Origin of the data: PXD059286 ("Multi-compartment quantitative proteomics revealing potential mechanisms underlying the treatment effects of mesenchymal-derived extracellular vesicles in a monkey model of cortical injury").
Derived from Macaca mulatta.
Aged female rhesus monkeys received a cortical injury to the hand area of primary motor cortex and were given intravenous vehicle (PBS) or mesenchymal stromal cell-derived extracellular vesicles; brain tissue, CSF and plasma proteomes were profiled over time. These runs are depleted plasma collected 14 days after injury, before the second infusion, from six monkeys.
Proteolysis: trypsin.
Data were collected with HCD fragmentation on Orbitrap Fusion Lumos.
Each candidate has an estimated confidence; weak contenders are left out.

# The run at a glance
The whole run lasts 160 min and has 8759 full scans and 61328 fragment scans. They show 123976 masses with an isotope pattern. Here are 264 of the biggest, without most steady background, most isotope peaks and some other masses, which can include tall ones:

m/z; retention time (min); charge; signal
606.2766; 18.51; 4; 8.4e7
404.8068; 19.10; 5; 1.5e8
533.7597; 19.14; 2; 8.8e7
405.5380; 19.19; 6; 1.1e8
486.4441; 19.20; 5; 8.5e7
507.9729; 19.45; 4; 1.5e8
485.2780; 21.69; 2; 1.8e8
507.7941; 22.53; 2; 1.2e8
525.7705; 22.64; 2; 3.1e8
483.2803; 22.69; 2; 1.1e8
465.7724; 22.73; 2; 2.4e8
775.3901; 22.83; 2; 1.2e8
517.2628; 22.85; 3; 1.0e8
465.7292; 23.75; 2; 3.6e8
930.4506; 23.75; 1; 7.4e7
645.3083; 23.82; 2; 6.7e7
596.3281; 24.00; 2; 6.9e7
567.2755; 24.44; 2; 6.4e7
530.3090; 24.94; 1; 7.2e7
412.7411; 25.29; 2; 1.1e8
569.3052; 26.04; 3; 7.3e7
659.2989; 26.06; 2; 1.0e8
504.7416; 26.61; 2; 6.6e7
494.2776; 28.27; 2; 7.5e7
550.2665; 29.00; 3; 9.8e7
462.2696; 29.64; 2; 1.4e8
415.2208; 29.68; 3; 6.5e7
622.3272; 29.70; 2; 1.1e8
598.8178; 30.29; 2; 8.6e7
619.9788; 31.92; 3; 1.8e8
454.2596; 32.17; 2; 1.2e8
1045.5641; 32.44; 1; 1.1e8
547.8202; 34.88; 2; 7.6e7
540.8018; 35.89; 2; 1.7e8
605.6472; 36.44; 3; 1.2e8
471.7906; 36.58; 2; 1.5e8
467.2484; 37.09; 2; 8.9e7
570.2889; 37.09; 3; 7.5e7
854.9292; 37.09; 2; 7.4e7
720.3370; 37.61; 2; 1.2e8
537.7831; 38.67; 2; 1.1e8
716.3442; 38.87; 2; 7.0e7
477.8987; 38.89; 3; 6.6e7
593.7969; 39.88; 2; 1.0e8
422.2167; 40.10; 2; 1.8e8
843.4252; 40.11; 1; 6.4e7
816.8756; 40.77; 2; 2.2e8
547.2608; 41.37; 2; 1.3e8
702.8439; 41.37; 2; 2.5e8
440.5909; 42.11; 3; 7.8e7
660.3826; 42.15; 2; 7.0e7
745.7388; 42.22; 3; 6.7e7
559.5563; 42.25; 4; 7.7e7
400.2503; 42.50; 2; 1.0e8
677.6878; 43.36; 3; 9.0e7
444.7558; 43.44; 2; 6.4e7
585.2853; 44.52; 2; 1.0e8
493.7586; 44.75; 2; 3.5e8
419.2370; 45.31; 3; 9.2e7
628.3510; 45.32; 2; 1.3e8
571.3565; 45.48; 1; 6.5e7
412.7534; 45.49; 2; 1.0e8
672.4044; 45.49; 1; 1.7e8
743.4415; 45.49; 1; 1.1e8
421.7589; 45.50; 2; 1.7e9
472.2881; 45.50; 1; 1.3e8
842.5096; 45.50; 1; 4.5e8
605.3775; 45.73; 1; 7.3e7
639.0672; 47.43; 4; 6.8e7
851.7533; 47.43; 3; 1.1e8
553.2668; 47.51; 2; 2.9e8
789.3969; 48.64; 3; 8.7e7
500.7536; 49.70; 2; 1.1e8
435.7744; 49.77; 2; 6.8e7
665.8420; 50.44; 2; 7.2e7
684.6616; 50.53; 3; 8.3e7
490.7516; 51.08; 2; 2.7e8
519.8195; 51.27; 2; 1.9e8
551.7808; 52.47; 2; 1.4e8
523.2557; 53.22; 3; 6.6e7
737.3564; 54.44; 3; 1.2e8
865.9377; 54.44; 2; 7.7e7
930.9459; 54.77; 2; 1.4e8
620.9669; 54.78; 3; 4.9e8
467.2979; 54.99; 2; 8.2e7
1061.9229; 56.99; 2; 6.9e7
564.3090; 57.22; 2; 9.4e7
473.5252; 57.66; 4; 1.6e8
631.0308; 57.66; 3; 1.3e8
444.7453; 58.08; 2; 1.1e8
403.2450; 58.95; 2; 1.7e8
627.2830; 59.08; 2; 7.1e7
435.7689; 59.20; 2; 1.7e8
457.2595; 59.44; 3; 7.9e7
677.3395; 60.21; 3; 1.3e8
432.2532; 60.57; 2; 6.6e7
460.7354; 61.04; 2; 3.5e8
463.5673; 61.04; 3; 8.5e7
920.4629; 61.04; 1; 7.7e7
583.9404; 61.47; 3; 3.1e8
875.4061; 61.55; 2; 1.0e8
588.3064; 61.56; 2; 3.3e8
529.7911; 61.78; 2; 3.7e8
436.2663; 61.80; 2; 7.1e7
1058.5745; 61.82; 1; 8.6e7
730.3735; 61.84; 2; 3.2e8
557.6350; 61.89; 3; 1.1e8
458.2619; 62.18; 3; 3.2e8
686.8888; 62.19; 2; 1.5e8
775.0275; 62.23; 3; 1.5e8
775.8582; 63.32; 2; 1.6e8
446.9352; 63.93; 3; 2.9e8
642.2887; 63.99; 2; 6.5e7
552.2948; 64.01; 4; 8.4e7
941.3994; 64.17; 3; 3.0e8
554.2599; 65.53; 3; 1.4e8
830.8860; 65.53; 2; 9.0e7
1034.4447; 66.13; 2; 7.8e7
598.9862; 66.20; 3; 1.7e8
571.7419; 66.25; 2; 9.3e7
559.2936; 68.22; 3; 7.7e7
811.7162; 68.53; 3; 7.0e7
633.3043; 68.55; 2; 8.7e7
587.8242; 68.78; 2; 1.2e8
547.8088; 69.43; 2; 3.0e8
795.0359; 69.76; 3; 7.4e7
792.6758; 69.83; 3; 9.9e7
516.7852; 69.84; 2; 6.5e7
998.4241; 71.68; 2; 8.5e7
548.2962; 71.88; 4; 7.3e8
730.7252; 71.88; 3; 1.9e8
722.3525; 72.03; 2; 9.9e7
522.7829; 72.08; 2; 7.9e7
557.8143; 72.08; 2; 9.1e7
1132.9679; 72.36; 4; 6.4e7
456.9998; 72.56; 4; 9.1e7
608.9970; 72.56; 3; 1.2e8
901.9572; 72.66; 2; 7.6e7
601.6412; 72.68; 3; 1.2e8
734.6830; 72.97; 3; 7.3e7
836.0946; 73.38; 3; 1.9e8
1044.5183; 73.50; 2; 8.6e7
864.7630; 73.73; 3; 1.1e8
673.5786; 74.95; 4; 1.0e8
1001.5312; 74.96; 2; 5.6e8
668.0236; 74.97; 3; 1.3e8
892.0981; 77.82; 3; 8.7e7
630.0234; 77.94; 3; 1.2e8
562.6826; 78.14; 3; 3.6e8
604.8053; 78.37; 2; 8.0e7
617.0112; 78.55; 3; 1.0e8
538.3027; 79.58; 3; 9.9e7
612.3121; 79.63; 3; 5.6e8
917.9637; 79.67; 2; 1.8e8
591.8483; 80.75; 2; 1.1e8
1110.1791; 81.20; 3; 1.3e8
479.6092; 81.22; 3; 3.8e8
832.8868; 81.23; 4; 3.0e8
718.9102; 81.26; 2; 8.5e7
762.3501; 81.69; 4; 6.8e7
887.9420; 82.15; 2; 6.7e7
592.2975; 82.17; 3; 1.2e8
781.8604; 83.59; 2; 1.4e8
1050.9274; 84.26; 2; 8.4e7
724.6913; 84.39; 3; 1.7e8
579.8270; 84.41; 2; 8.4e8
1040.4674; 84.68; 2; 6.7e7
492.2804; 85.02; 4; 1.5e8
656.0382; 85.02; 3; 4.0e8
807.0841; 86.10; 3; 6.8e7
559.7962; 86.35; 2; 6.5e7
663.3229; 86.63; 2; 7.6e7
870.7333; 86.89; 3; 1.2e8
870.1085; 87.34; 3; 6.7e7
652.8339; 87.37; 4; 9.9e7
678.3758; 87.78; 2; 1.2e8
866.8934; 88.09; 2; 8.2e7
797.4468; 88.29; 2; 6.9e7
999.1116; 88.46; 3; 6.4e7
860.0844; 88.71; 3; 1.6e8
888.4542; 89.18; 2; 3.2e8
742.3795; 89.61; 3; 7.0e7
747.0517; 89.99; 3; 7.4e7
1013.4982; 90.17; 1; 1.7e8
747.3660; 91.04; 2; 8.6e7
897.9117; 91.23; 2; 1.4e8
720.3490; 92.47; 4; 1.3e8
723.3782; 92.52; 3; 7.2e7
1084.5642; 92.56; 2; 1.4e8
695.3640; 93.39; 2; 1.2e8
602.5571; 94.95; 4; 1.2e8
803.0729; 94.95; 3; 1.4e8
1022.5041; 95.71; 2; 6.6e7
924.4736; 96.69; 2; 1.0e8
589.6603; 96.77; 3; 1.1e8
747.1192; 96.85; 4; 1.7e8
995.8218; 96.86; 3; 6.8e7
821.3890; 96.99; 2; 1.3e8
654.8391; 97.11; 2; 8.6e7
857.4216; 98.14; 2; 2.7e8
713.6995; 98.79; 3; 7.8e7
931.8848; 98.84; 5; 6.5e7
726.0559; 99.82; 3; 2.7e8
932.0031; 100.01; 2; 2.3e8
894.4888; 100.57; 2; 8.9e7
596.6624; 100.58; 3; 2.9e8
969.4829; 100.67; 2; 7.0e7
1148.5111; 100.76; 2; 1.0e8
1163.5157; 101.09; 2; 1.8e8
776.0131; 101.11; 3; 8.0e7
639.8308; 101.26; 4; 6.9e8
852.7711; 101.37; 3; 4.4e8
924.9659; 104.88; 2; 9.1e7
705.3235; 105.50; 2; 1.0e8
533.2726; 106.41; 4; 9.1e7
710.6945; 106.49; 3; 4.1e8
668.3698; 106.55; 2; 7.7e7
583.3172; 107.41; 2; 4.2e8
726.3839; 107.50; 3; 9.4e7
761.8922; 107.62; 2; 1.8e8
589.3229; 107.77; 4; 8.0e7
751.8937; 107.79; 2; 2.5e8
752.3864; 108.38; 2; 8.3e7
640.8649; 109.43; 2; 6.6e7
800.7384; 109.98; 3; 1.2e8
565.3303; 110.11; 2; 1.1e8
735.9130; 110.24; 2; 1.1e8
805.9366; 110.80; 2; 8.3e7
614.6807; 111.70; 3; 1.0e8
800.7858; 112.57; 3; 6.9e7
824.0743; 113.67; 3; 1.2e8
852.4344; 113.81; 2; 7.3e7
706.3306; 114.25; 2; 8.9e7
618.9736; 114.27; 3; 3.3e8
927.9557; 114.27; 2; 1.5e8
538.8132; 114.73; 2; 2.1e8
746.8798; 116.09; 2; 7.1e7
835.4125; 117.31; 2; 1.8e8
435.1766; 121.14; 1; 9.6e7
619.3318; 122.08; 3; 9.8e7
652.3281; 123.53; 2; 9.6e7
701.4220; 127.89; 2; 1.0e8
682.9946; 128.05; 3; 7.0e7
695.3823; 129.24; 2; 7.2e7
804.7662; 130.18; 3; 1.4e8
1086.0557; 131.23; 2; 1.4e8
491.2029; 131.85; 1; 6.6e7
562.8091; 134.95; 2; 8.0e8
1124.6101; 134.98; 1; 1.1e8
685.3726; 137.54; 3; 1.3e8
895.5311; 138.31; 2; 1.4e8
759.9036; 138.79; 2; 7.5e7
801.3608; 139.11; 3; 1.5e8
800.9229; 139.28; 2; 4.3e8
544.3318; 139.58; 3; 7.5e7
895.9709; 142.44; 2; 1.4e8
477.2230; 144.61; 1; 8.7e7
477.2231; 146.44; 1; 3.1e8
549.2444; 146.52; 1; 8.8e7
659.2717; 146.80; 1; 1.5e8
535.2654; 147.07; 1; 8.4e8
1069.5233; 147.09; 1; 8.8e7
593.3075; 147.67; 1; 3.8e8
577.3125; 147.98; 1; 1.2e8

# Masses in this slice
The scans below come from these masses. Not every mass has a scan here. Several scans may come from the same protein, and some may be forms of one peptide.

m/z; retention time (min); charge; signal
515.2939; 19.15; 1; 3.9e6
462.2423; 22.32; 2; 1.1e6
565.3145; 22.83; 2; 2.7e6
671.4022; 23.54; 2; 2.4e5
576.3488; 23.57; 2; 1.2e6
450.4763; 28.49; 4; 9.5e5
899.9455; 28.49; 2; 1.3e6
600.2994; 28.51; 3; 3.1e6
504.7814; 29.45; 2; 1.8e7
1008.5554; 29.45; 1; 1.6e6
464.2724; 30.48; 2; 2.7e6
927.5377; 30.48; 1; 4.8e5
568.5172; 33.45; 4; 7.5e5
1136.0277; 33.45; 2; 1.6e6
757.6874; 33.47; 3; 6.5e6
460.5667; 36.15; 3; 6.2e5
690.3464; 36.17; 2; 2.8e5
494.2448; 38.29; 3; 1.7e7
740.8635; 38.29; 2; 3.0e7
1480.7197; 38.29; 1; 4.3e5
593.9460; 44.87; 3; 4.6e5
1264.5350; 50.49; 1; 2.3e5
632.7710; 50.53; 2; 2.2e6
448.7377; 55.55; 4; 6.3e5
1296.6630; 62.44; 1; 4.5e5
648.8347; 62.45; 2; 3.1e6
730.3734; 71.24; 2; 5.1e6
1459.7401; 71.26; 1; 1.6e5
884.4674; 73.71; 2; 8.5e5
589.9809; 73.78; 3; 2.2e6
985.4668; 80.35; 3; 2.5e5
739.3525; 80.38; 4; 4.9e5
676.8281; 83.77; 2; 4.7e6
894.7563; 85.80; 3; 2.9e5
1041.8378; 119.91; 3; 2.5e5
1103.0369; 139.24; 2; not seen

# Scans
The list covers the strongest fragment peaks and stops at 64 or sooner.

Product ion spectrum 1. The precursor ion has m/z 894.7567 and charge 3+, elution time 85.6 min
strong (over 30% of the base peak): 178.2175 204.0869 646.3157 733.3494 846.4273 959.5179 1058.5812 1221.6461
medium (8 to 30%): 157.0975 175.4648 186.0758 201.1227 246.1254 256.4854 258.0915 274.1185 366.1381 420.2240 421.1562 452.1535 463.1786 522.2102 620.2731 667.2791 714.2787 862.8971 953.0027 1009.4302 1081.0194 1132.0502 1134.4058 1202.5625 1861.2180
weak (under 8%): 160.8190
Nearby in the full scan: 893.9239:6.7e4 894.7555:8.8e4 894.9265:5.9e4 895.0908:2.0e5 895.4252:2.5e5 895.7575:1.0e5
First choice: SWM(+15.99)TPC(+57.02)PEEKAQYVLISPEASSR, secure
From: Phosphatidylinositol-glycan-specific phospholipase D (GPLD1, F7H5Q6)
Labelled peaks: 201.1227 int IS, 246.1254 a_2, 258.0915 int PC(+57.02), 274.1185 b_2, 420.2240 y_4, 421.1562 b_3, 522.2102 b_4, 646.3157 y_6, 667.2791 b_11++, 733.3494 y_7, 846.4273 y_8, 959.5179 y_9, 1058.5812 y_10, 1081.0194 y_19++, 1134.4058 b_9, 1202.5625 b_21-NH3++, 1221.6461 y_11

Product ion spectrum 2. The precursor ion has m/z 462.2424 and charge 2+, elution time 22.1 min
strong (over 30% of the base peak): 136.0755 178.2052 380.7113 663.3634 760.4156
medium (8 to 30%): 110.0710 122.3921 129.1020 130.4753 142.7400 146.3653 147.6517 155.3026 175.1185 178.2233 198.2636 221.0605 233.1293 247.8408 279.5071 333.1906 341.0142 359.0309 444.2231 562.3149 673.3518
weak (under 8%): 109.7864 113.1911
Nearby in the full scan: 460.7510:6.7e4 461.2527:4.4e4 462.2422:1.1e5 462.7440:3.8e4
First choice: YPTC(+57.02)VKR, probable
From: Complement factor H (CFH, H9H3P6)
Labelled peaks: 136.0755 imm Y, 175.1185 y_1, 233.1293 a_2, 380.7113 y_6++, 562.3149 y_4, 663.3634 y_5, 760.4156 y_6

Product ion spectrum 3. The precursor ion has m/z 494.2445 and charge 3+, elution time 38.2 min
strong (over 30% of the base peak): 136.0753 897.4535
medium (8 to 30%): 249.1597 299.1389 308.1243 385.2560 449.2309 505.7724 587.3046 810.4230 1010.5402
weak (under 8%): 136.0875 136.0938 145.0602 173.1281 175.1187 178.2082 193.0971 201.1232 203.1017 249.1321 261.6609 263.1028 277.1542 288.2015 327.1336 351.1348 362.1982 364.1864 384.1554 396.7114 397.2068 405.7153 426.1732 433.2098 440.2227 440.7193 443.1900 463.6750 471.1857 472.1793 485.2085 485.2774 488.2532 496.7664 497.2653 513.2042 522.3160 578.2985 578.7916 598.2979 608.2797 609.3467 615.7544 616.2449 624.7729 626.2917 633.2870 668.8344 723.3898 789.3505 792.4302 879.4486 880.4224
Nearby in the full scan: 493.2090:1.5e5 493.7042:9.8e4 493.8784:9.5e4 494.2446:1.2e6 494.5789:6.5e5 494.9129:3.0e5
First choice: SGYYLSSNSHPLR, secure
From: Complement factor H (CFH, H9H3P6)
Labelled peaks: 136.0753 imm Y, 136.0938 y_2-NH3++, 145.0602 b_2, 173.1281 int LS-CO, 175.1187 y_1, 201.1232 int LS, 249.1597 int YL-CO, 261.6609 y_4++, 277.1542 int YL, 288.2015 y_2, 299.1389 int YY-CO, 308.1243 b_3, 327.1336 int YY, 362.1982 y_6++, 364.1864 int YLS, 384.1554 int GYY, 385.2560 y_3, 396.7114 y_7-H2O++, 405.7153 y_7++, 426.1732 int SNSH, 440.2227 y_8-H2O++, 440.7193 y_8-NH3++, 443.1900 a_4, 449.2309 y_8++, 471.1857 b_4, 496.7664 y_9-H2O++, 497.2653 y_9-H2O++ 13C, 505.7724 y_9++, 522.3160 y_4, 578.2985 y_10-H2O++, 578.7916 y_10-NH3++, 587.3046 y_10++, 609.3467 y_5, 668.8344 y_11++, 723.3898 y_6, 810.4230 y_7, 879.4486 y_8-H2O, 880.4224 y_8-NH3, 897.4535 y_8, 1010.5402 y_9

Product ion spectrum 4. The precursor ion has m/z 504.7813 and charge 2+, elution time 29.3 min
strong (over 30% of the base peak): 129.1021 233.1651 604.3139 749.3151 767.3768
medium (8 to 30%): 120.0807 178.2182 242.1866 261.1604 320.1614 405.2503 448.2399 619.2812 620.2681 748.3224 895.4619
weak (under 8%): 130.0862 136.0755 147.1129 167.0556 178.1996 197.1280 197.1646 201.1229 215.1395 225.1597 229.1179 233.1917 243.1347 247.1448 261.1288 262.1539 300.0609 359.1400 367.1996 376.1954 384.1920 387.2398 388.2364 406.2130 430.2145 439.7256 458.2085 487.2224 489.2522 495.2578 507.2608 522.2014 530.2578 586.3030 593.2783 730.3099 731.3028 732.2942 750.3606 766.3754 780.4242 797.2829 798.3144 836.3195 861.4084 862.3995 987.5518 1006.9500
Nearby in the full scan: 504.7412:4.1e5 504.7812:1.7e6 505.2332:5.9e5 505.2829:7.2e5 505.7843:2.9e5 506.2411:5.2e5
First choice: LKYPTC(+57.02)VK, secure
From: Complement factor H (CFH, H9H3P6)
Labelled peaks: 129.1021 y_1-H2O, 130.0862 y_1-NH3, 136.0755 imm Y, 147.1129 y_1, 225.1597 b_2-NH3, 242.1866 b_2, 359.1400 int PTC(+57.02), 384.1920 y_6++, 387.2398 b_3-H2O, 405.2503 b_3, 406.2130 y_3, 439.7256 y_7-NH3++, 448.2399 y_7++, 458.2085 int PTC(+57.02)V, 489.2522 y_4-H2O, 507.2608 y_4, 522.2014 int YPTC(+57.02), 586.3030 y_5-H2O, 604.3139 y_5, 767.3768 y_6

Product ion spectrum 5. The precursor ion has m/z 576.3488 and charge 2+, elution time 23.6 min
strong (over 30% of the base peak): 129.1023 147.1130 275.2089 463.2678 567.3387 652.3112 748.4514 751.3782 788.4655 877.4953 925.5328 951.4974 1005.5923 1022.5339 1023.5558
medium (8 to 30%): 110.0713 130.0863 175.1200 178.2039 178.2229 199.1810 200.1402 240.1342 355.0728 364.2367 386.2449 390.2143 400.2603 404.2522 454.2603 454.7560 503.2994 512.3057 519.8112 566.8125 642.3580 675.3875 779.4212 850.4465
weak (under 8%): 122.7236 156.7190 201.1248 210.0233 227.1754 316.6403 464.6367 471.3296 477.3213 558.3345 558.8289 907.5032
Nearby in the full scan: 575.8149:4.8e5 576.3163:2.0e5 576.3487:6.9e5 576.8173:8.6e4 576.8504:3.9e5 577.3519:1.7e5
First choice: LLHIRDEKK, secure
From: Phosphatidylinositol-glycan-specific phospholipase D (GPLD1, F7H5Q6)
Labelled peaks: 110.0713 imm H, 129.1023 y_1-H2O, 130.0863 y_1-NH3, 147.1130 y_1, 199.1810 a_2, 227.1754 b_2, 275.2089 y_2, 364.2367 b_3, 386.2449 y_3-H2O, 404.2522 y_3, 454.2603 y_7-H2O++, 454.7560 y_7-NH3++, 463.2678 y_7++, 477.3213 b_4, 503.2994 b_8++, 519.8112 y_8++, 567.3387 parent-H2O++, 675.3875 y_5, 748.4514 b_6, 788.4655 y_6, 877.4953 b_7, 925.5328 y_7, 1005.5923 b_8
Probable second peptide in the scan: KATVVYQGER, 2+, precursor 575.81. Ions: 175.1200 y_1, 200.1402 b_2, 400.2603 b_4, 652.3112 y_5, 751.3782 y_6, 850.4465 y_7, 951.4974 y_8, 1022.5339 y_9

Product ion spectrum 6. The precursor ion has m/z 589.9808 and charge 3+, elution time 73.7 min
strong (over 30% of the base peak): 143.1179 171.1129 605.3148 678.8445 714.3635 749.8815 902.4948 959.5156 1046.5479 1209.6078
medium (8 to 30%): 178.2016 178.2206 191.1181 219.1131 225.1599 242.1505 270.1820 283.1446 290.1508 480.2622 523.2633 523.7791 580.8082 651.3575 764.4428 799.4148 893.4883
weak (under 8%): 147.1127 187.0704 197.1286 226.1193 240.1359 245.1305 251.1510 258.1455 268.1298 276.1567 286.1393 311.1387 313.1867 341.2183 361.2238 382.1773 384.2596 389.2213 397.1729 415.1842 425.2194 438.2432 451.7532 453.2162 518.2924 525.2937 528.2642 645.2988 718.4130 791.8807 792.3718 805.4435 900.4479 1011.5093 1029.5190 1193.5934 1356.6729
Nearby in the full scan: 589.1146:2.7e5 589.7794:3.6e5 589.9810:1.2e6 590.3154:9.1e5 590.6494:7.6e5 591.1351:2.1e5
First choice: GIVAAFYSGPSLSNKEK, secure
From: Phosphatidylinositol-glycan-specific phospholipase D (GPLD1, F7H5Q6)
Labelled peaks: 143.1179 a_2, 147.1127 y_1, 171.1129 b_2, 191.1181 int AF-CO, 219.1131 int AF, 242.1505 int VAA, 258.1455 y_2-H2O, 270.1820 b_3, 276.1567 y_2, 283.1446 int FY-CO, 290.1508 int AAF, 311.1387 int FY, 341.2183 b_4, 382.1773 int AFY, 389.2213 int VAAF, 451.7532 y_8++, 453.2162 int AAFY, 480.2622 y_9++, 518.2924 y_4, 523.7791 y_10++, 678.8445 y_12++, 714.3635 y_13++, 718.4130 y_6, 749.8815 y_14++, 799.4148 y_15++, 805.4435 y_7, 902.4948 y_8, 959.5156 y_9, 1029.5190 y_10-NH3, 1046.5479 y_10, 1209.6078 y_11, 1356.6729 y_12

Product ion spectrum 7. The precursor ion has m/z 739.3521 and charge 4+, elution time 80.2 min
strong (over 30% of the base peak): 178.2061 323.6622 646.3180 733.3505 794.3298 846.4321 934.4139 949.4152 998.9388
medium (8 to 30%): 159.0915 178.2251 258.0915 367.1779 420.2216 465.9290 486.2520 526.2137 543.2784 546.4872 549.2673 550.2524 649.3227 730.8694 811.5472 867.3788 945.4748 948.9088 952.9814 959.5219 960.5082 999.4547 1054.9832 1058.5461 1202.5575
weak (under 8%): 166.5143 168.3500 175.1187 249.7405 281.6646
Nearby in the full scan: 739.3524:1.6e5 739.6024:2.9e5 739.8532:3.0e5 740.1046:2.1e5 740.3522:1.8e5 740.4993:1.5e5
Relative to scan 1, this peptide measures about 272.13 Da heavier. The peaks in common include that scan's y_4, y_6, y_7, y_8 and y_9. Moved by the same mass: scan 1's b_4 to 794.3298 (b_6 here).
First choice: C(+57.02)KSWMTPC(+57.02)PEEKAQYVLISPEASSR, probable
From: Phosphatidylinositol-glycan-specific phospholipase D (GPLD1, F7H5Q6)
Labelled peaks: 159.0915 imm W, 175.1187 y_1, 258.0915 int PC(+57.02), 323.6622 y_6++, 367.1779 y_7++, 420.2216 y_4, 526.2137 b_8++, 549.2673 y_5, 646.3180 y_6, 733.3505 y_7, 794.3298 b_6, 846.4321 y_8, 867.3788 b_14++, 948.9088 b_15++, 949.4152 b_15++ 13C, 959.5219 y_9, 1054.9832 b_17++

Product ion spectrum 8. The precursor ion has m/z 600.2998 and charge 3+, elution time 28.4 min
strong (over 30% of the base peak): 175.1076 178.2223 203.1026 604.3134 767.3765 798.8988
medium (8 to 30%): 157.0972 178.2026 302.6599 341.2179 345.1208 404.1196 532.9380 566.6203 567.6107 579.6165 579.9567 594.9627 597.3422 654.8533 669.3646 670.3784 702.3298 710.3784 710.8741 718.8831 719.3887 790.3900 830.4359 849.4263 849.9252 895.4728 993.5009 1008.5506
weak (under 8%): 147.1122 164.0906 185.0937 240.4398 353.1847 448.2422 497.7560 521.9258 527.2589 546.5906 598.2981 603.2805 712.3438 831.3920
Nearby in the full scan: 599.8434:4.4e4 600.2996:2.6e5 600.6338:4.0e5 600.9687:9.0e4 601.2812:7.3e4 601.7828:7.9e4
Compared with scan 4, this peptide measures about 790.33 Da heavier. The peaks in common include that scan's y_1, y_5, y_6 and y_7++.
First choice: TTC(+57.02)QDGKLKYPTC(+57.02)VK, secure
From: Complement factor H (CFH, H9H3P6)
Labelled peaks: 147.1122 y_1, 175.1076 a_2, 185.0937 b_2-H2O, 203.1026 b_2, 302.6599 y_5++, 345.1208 b_3-H2O, 448.2422 y_7++, 532.9380 y_13+++, 566.6203 y_14+++, 597.3422 y_10++, 598.2981 b_10++, 604.3134 y_5, 654.8533 y_11++, 718.8831 y_12++, 719.3887 y_12++ 13C, 767.3765 y_6, 790.3900 y_13-NH3++, 798.8988 y_13++, 849.4263 y_14++, 849.9252 y_14++ 13C, 895.4728 y_7, 1008.5506 y_8

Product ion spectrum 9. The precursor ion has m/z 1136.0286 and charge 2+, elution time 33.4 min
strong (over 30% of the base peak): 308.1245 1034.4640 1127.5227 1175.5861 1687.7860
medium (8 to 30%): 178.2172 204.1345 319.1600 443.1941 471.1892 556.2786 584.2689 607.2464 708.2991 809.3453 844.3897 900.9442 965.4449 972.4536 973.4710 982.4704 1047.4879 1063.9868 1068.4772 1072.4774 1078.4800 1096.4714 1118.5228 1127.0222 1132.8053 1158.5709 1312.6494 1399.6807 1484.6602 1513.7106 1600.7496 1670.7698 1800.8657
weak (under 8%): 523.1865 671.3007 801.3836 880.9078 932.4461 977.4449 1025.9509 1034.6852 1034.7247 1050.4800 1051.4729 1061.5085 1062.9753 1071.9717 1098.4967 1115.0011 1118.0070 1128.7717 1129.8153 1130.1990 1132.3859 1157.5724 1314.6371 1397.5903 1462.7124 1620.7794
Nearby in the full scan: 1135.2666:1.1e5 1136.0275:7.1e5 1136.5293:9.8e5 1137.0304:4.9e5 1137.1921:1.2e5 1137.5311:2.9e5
Relative to scan 3, the neutral mass is about 790.33 Da heavier. The peaks in common include that scan's b_3 and b_4. Moved by the same mass: that scan's y_1 to 965.4449 (y_8 here), y_3 to 1175.5861 (y_10 here), y_4 to 1312.6494 (y_11 here), y_5 to 1399.6807 (y_12 here), y_6 to 1513.7106 (y_13 here).
First choice: SGYYLSSNSHPLRTTC(+57.02)QDGK, secure
From: Complement factor H (CFH, H9H3P6)
Labelled peaks: 204.1345 y_2, 308.1245 b_3, 319.1600 y_3, 443.1941 a_4, 471.1892 b_4, 556.2786 a_5, 584.2689 b_5, 607.2464 y_5, 671.3007 b_6, 708.2991 y_6, 809.3453 y_7, 844.3897 y_15++, 900.9442 y_16++, 965.4449 y_8, 973.4710 y_17-H2O++, 982.4704 y_17++, 1025.9509 b_18-NH3++, 1034.4640 b_18++, 1061.5085 y_9-NH3, 1062.9753 b_19++, 1063.9868 y_18++, 1068.4772 a_10, 1096.4714 b_10, 1127.0222 parent-H2O++, 1127.5227 parent-NH3++, 1157.5724 y_10-H2O, 1158.5709 y_10-NH3, 1175.5861 y_10, 1312.6494 y_11, 1399.6807 y_12, 1462.7124 b_13, 1513.7106 y_13, 1600.7496 y_14, 1670.7698 y_15-NH3, 1687.7860 y_15, 1800.8657 y_16

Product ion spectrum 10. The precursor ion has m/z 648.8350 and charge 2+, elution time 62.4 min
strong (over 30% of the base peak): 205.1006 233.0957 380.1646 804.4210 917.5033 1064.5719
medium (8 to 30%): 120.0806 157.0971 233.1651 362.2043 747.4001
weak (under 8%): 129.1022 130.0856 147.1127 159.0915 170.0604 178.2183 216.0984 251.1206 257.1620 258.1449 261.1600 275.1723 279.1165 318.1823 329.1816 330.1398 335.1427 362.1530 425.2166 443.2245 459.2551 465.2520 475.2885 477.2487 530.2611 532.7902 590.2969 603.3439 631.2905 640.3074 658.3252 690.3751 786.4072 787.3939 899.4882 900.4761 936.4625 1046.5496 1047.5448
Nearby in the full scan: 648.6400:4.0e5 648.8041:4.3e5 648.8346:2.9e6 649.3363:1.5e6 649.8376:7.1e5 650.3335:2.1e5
First choice: TMFIGGSQLSQK, secure
From: Phosphatidylinositol-glycan-specific phospholipase D (GPLD1, F7H5Q6)
Labelled peaks: 120.0806 imm F, 129.1022 y_1-H2O, 130.0856 y_1-NH3, 147.1127 y_1, 205.1006 a_2, 216.0984 int SQ, 233.0957 b_2, 233.1651 int FI-CO, 251.1206 int MF-CO, 257.1620 y_2-H2O, 258.1449 y_2-NH3, 261.1600 int FI, 275.1723 y_2, 279.1165 int MF, 318.1823 int FIG, 329.1816 int SQL, 330.1398 int GGSQ, 362.1530 b_3-H2O, 362.2043 y_3, 380.1646 b_3, 459.2551 y_9++, 475.2885 y_4, 532.7902 y_10++, 603.3439 y_5, 690.3751 y_6, 747.4001 y_7, 786.4072 y_8-H2O, 787.3939 y_8-NH3, 804.4210 y_8, 899.4882 y_9-H2O, 900.4761 y_9-NH3, 917.5033 y_9, 1046.5496 y_10-H2O, 1047.5448 y_10-NH3, 1064.5719 y_10

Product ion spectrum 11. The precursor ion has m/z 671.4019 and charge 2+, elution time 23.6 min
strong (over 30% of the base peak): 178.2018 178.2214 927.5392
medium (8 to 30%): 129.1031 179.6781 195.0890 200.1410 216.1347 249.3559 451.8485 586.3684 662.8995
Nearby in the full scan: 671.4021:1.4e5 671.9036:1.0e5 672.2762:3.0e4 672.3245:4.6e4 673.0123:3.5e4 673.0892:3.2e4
First choice: SKAKNQVVIAAGR, probable
From: Phosphatidylinositol-glycan-specific phospholipase D (GPLD1, F7H5Q6)
Labelled peaks: 216.1347 b_2, 586.3684 y_6, 662.8995 parent-NH3++, 927.5392 y_9

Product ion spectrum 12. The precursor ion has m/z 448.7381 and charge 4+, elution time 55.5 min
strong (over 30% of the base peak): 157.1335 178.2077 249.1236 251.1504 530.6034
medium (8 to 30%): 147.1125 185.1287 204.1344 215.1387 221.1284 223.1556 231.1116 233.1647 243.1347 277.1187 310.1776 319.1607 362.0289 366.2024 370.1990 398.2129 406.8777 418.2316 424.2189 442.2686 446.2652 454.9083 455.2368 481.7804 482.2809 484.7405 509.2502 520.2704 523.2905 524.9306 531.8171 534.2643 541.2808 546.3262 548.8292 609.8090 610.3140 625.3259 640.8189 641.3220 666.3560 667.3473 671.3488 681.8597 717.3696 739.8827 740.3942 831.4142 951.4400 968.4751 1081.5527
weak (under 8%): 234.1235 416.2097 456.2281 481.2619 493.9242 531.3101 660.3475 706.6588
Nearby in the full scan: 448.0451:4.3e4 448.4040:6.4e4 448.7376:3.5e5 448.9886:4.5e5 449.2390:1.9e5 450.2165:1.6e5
First choice: ALEFLHLHNGHVNYK, secure
From: Phosphatidylinositol-glycan-specific phospholipase D (GPLD1, F7H5Q6)
Labelled peaks: 147.1125 y_1, 157.1335 a_2, 185.1287 b_2, 310.1776 y_2, 406.8777 y_10+++, 416.2097 y_7++, 424.2189 y_3, 481.2619 b_8++, 484.7405 y_8++, 523.2905 y_4, 541.2808 y_9++, 609.8090 y_10++, 610.3140 y_10++ 13C, 660.3475 y_5, 666.3560 y_11++, 717.3696 y_6, 739.8827 y_12++, 831.4142 y_7, 951.4400 y_8-NH3, 968.4751 y_8, 1081.5527 y_9

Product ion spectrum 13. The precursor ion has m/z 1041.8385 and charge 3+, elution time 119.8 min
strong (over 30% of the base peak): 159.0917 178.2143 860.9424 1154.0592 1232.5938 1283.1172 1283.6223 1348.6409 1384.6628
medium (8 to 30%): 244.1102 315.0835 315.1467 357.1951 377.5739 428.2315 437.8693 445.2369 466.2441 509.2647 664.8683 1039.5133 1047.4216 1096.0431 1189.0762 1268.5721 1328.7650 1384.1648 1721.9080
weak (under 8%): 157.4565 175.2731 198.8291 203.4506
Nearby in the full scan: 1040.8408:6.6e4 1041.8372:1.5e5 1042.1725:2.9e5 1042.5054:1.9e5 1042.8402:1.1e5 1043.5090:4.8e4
First choice: LGWAMTSADLNQDGYGDLVVGAPGYSRPGR, probable
From: Phosphatidylinositol-glycan-specific phospholipase D (GPLD1, F7H5Q6)
Labelled peaks: 159.0917 imm W, 244.1102 int GW, 315.1467 int GWA, 357.1951 b_3, 428.2315 b_4, 445.2369 y_8++, 509.2647 y_10++, 664.8683 y_13++, 860.9424 y_17++, 1039.5133 y_20++, 1096.0431 y_21++, 1189.0762 y_23++, 1232.5938 y_24++, 1283.1172 y_25++, 1283.6223 y_25++ 13C, 1328.7650 y_13, 1348.6409 y_26++, 1384.1648 y_27++, 1384.6628 y_27++ 13C

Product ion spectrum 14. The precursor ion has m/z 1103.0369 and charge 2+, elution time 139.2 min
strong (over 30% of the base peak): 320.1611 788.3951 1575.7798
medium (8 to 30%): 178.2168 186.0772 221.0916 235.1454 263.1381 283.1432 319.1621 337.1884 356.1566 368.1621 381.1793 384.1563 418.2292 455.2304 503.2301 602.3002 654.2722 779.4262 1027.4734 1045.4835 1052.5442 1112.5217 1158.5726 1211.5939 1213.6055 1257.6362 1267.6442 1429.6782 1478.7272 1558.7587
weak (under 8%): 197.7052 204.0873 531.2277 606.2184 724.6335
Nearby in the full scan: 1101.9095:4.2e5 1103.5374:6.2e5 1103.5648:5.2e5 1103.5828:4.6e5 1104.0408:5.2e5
First choice: VYGYFPPNSQSWFTIVGDK, secure
From: Phosphatidylinositol-glycan-specific phospholipase D (GPLD1, F7H5Q6)
Labelled peaks: 221.0916 int YG, 235.1454 a_2, 263.1381 b_2, 319.1621 y_3, 320.1611 b_3, 368.1621 int GYF, 384.1563 int YGY, 418.2292 y_4, 531.2277 int YGYF, 779.4262 y_7, 788.3951 y_14++, 1052.5442 y_9, 1267.6442 y_11, 1478.7272 y_13, 1558.7587 y_14-NH3, 1575.7798 y_14

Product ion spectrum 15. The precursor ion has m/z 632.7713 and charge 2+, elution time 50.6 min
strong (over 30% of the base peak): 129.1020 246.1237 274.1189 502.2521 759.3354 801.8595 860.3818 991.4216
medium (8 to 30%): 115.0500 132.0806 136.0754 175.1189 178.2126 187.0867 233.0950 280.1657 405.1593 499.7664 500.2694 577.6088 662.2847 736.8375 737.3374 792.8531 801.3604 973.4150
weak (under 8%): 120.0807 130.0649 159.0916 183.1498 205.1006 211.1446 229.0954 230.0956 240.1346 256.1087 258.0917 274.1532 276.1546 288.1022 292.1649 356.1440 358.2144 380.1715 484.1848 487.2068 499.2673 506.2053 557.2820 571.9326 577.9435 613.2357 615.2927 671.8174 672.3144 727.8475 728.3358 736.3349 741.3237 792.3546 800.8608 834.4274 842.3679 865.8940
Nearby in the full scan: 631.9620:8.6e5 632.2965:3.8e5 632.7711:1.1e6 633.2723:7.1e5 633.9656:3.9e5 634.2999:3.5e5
First choice: SWMTPC(+57.02)PEEK, secure
From: Phosphatidylinositol-glycan-specific phospholipase D (GPLD1, F7H5Q6)
Labelled peaks: 129.1020 y_1-H2O, 159.0916 imm W, 205.1006 int MT-CO, 230.0956 int PC(+57.02)-CO, 233.0950 int MT, 246.1237 a_2, 256.1087 b_2-H2O, 258.0917 int PC(+57.02), 274.1189 b_2, 276.1546 y_2, 356.1440 int PEE, 380.1715 y_6++, 405.1593 b_3, 484.1848 int PC(+57.02)PE, 487.2068 y_8-H2O++, 502.2521 y_4, 506.2053 b_4, 662.2847 y_5, 741.3237 y_6-H2O, 759.3354 y_6, 842.3679 y_7-H2O, 860.3818 y_7, 973.4150 y_8-H2O, 991.4216 y_8

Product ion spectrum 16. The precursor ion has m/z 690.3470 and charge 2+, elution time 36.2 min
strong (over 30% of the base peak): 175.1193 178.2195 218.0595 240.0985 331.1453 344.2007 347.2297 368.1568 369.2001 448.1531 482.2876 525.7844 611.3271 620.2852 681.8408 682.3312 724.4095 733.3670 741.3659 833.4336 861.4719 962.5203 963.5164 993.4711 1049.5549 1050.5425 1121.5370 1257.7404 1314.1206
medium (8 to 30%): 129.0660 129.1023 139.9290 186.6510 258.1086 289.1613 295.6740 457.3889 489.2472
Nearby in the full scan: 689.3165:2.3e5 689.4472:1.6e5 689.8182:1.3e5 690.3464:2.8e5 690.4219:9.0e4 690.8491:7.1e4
First choice: C(+57.02)GLSTHIEIGHR, secure
From: Phosphatidylinositol-glycan-specific phospholipase D (GPLD1, F7H5Q6)
Labelled peaks: 175.1193 y_1, 218.0595 b_2, 331.1453 b_3, 369.2001 y_3, 482.2876 y_4, 611.3271 y_5, 681.8408 parent-NH3++, 724.4095 y_6, 861.4719 y_7, 962.5203 y_8, 963.5164 y_8 13C, 1049.5549 y_9

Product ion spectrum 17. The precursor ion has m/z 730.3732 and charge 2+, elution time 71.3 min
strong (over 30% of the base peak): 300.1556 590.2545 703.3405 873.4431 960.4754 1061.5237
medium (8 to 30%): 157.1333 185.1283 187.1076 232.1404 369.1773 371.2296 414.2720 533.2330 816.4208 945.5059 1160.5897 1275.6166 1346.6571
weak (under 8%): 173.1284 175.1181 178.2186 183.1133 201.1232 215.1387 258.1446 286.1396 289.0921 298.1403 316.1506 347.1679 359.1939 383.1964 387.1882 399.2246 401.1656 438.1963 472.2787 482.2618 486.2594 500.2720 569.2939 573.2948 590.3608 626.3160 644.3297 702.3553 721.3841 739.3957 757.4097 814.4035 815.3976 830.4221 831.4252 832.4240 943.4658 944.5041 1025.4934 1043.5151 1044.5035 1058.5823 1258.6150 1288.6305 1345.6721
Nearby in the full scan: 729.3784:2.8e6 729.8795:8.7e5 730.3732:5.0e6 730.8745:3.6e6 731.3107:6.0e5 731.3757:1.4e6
First choice: IADVTSGLIGGEDGR, secure
From: Phosphatidylinositol-glycan-specific phospholipase D (GPLD1, F7H5Q6)
Labelled peaks: 157.1333 a_2, 173.1284 int VT-CO, 175.1181 y_1, 183.1133 int VT-H2O, 185.1283 b_2, 201.1232 int VT, 232.1404 y_2, 258.1446 int SGL, 298.1403 int DVT-H2O, 300.1556 b_3, 316.1506 int DVT, 347.1679 y_3, 359.1939 int TSGL, 371.2296 a_4, 387.1882 int ADVT, 399.2246 b_4, 472.2787 a_5, 482.2618 b_5-H2O, 500.2720 b_5, 533.2330 y_5, 569.2939 b_6-H2O, 590.2545 y_6, 626.3160 b_7-H2O, 644.3297 b_7, 703.3405 y_7, 739.3957 b_8-H2O, 757.4097 b_8, 816.4208 y_8, 873.4431 y_9, 960.4754 y_10, 1043.5151 y_11-H2O, 1044.5035 y_11-NH3, 1061.5237 y_11, 1160.5897 y_12, 1275.6166 y_13, 1346.6571 y_14
Probable second peptide in the scan: LGDDLLQC(+57.02)QPAVK, 2+, precursor 728.88. Ions: 286.1396 b_3, 401.1656 b_4, 414.2720 y_4, 830.4221 y_7

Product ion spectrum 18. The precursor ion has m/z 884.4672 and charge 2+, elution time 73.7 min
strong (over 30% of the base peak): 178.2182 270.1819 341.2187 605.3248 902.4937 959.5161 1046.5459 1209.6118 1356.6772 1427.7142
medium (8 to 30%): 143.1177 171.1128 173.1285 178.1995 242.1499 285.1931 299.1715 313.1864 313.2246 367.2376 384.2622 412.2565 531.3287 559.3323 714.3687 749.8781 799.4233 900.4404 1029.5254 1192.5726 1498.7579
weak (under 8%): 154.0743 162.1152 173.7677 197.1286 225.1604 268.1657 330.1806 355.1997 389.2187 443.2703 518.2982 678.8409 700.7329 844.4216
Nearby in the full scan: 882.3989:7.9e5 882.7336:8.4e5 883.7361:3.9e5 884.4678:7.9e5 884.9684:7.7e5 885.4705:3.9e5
The same neutral mass as scan 6, in a different charge state and at about the same time. Shared peaks include that scan's y_9, y_10, y_11, y_12, y_12++, y_13++, y_14++ and y_15++.
First choice: GIVAAFYSGPSLSNKEK, secure
From: Phosphatidylinositol-glycan-specific phospholipase D (GPLD1, F7H5Q6)
Labelled peaks: 143.1177 a_2, 171.1128 b_2, 242.1499 int VAA, 270.1819 b_3, 313.2246 a_4, 341.2187 b_4, 355.1997 int GPSL, 384.2622 a_5, 389.2187 int VAAF, 412.2565 b_5, 518.2982 y_4, 531.3287 a_6, 559.3323 b_6, 605.3248 y_5, 678.8409 y_12++, 714.3687 y_13++, 749.8781 y_14++, 799.4233 y_15++, 902.4937 y_8, 959.5161 y_9, 1029.5254 y_10-NH3, 1046.5459 y_10, 1192.5726 y_11-NH3, 1209.6118 y_11, 1356.6772 y_12, 1427.7142 y_13, 1498.7579 y_14

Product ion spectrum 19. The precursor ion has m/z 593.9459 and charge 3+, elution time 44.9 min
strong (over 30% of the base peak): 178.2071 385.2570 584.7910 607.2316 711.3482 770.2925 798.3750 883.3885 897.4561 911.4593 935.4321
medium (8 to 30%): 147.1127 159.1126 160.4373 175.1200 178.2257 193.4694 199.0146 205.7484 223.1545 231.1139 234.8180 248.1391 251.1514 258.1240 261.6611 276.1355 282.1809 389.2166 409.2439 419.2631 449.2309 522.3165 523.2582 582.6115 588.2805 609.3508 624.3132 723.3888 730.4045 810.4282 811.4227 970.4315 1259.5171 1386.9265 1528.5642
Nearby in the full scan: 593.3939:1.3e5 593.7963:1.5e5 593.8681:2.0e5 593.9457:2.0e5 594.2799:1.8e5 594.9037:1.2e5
Against scan 3, the neutral mass is about 299.10 Da heavier. Recurring here: scan 3's y_3, y_4, y_4++, y_5, y_6, y_7, y_8 and y_8++. Shifted by that mass: scan 3's b_3 to 607.2316 (b_5 here), b_4 to 770.2925 (b_6 here).
First choice: C(+39.99)RSGYYLSSNSHPLR, favoured
From: Complement factor H (CFH, H9H3P6), if the peptide is right
Labelled peaks: 175.1200 y_1, 261.6611 y_4++, 385.2570 y_3, 449.2309 y_8++, 522.3165 y_4, 588.2805 parent-NH3+++, 607.2316 b_5, 609.3508 y_5, 723.3888 y_6, 770.2925 b_6, 810.4282 y_7, 883.3885 b_7, 897.4561 y_8

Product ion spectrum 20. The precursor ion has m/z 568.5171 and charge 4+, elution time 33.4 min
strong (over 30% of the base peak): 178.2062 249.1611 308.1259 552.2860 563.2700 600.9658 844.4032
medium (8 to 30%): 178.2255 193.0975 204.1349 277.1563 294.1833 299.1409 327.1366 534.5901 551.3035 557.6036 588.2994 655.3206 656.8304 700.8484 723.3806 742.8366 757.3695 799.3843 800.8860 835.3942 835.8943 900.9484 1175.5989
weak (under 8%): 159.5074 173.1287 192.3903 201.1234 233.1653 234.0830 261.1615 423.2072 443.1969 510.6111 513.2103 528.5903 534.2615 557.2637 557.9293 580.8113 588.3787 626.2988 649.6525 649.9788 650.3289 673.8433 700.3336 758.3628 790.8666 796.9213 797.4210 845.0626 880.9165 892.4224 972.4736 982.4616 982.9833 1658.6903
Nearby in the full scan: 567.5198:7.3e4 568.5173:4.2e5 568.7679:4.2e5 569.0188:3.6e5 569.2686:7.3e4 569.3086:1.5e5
The same neutral mass as scan 9, at another charge and at about the same time. Shared peaks include that scan's b_3, y_2, y_10, y_15++, y_16++ and y_17++.
First choice: SGYYLSSNSHPLRTTC(+57.02)QDGK, probable
From: Complement factor H (CFH, H9H3P6)
Labelled peaks: 173.1287 int LS-CO, 201.1234 int LS, 204.1349 y_2, 249.1611 int YL-CO, 277.1563 int YL, 299.1409 int YY-CO, 308.1259 b_3, 327.1366 int YY, 534.2615 y_14+++, 563.2700 y_15+++, 588.2994 y_10++, 600.9658 y_16+++, 655.3206 y_17+++, 656.8304 y_11++, 757.3695 y_13++, 800.8860 y_14++, 835.3942 y_15-H2O++, 835.8943 y_15-NH3++, 844.4032 y_15++, 892.4224 y_16-NH3++, 900.9484 y_16++, 982.4616 y_17++, 1175.5989 y_10

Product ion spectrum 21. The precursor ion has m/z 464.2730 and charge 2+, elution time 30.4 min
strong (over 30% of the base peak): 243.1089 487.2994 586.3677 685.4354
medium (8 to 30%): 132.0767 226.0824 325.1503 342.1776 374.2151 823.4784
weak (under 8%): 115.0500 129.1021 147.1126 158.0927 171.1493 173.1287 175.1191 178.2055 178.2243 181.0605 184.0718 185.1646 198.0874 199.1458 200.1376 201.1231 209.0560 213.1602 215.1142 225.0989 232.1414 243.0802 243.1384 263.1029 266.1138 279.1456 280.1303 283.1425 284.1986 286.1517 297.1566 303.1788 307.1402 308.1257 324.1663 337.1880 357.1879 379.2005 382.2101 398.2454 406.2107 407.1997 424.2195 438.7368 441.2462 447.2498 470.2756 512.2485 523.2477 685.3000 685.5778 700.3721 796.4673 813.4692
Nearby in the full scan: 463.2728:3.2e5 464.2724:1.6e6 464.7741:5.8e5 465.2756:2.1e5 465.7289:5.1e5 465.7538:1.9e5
First choice: NQVVIAAGR, secure
From: Phosphatidylinositol-glycan-specific phospholipase D (GPLD1, F7H5Q6)
Labelled peaks: 158.0927 y_1-NH3, 171.1493 int VV-CO, 175.1191 y_1, 185.1646 int VI-CO, 199.1458 int VV, 213.1602 int VI, 215.1142 a_2, 225.0989 b_2-H2O, 226.0824 b_2-NH3, 232.1414 y_2, 243.1089 b_2, 284.1986 int VIA, 286.1517 y_3-NH3, 303.1788 y_3, 324.1663 b_3-H2O, 325.1503 b_3-NH3, 342.1776 b_3, 357.1879 y_4-NH3, 374.2151 y_4, 424.2195 b_4-NH3, 441.2462 b_4, 470.2756 y_5-NH3, 487.2994 y_5, 586.3677 y_6, 685.4354 y_7, 796.4673 y_8-NH3

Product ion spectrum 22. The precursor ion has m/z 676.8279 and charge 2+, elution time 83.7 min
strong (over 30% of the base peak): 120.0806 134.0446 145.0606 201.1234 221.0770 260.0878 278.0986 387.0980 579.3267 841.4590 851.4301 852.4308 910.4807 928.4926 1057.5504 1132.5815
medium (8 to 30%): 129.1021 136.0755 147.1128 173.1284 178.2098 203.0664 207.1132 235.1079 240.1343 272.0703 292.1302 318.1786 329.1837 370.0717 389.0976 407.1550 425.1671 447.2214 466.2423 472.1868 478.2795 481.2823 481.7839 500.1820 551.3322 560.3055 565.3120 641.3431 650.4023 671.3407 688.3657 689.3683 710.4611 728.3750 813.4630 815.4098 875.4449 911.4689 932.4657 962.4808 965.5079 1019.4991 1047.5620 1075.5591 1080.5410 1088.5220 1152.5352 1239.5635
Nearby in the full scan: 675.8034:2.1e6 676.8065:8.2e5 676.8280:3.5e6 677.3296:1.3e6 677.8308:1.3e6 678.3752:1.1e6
First choice: LSGALHVYSFGSD, secure
From: Phosphatidylinositol-glycan-specific phospholipase D (GPLD1, F7H5Q6)
Labelled peaks: 120.0806 imm F, 134.0446 y_1, 136.0755 imm Y, 145.0606 int SG, 173.1284 a_2, 201.1234 b_2, 203.0664 y_2-H2O, 207.1132 int SF-CO, 221.0770 y_2, 235.1079 int SF, 240.1343 b_3-H2O, 260.0878 y_3-H2O, 278.0986 y_3, 292.1302 int SFG, 329.1837 b_4, 407.1550 y_4-H2O, 425.1671 y_4, 551.3322 a_6, 579.3267 b_6, 813.4630 a_8, 841.4590 b_8, 910.4807 b_9-H2O, 928.4926 b_9, 1047.5620 a_10, 1057.5504 b_10-H2O, 1075.5591 b_10, 1132.5815 b_11, 1152.5352 y_11, 1239.5635 y_12

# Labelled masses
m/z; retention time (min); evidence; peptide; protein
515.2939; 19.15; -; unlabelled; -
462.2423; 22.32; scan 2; YPTC(+57.02)VKR; CFH
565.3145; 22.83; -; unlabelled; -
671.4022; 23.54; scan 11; SKAKNQVVIAAGR; GPLD1
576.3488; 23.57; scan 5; LLHIRDEKK; GPLD1
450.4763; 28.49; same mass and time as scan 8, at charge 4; TTC(+57.02)QDGKLKYPTC(+57.02)VK; CFH
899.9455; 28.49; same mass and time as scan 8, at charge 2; TTC(+57.02)QDGKLKYPTC(+57.02)VK; CFH
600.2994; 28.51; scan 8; TTC(+57.02)QDGKLKYPTC(+57.02)VK; CFH
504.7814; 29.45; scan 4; LKYPTC(+57.02)VK; CFH
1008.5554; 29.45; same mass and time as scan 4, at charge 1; LKYPTC(+57.02)VK; CFH
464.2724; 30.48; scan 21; NQVVIAAGR; GPLD1
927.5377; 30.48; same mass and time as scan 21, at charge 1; NQVVIAAGR; GPLD1
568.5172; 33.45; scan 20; SGYYLSSNSHPLRTTC(+57.02)QDGK; CFH
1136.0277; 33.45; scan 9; SGYYLSSNSHPLRTTC(+57.02)QDGK; CFH
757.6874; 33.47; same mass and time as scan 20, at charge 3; SGYYLSSNSHPLRTTC(+57.02)QDGK; CFH
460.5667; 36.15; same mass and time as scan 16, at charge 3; C(+57.02)GLSTHIEIGHR; GPLD1
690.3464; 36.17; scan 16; C(+57.02)GLSTHIEIGHR; GPLD1
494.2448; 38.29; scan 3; SGYYLSSNSHPLR; CFH
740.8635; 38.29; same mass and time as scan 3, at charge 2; SGYYLSSNSHPLR; CFH
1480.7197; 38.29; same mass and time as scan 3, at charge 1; SGYYLSSNSHPLR; CFH
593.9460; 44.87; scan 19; C(+39.99)RSGYYLSSNSHPLR (uncertain); CFH, if the peptide is right
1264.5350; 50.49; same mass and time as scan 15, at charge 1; SWMTPC(+57.02)PEEK; GPLD1
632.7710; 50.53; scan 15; SWMTPC(+57.02)PEEK; GPLD1
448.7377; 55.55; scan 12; ALEFLHLHNGHVNYK; GPLD1
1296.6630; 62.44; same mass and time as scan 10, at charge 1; TMFIGGSQLSQK; GPLD1
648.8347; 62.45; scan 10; TMFIGGSQLSQK; GPLD1
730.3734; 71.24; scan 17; IADVTSGLIGGEDGR; GPLD1
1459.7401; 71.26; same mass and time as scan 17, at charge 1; IADVTSGLIGGEDGR; GPLD1
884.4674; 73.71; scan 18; GIVAAFYSGPSLSNKEK; GPLD1
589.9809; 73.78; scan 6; GIVAAFYSGPSLSNKEK; GPLD1
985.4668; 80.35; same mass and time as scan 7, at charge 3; C(+57.02)KSWMTPC(+57.02)PEEKAQYVLISPEASSR; GPLD1
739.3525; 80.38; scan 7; C(+57.02)KSWMTPC(+57.02)PEEKAQYVLISPEASSR; GPLD1
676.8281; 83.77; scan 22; LSGALHVYSFGSD; GPLD1
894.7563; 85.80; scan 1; SWM(+15.99)TPC(+57.02)PEEKAQYVLISPEASSR; GPLD1
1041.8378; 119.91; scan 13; LGWAMTSADLNQDGYGDLVVGAPGYSRPGR; GPLD1
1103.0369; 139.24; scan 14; VYGYFPPNSQSWFTIVGDK; GPLD1

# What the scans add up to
- Scans 1, 5, 6, 7, 10, 11, 12, 13, 14, 15, 16, 17, 18, 21 and 22: 14 peptides of Phosphatidylinositol-glycan-specific phospholipase D (GPLD1, F7H5Q6). These scans cover residues 31-57, 359-370, 388-417, 552-568, 618-626, 631-649, 750-764, 782-806, 816-828 and 835-847 of its 847 residues.
- Scans 2, 3, 4, 8, 9 and 20: 5 peptides of Complement factor H (CFH, H9H3P6). These scans cover residues 1203-1231 of its 1235 residues. Scan 19 may belong here too.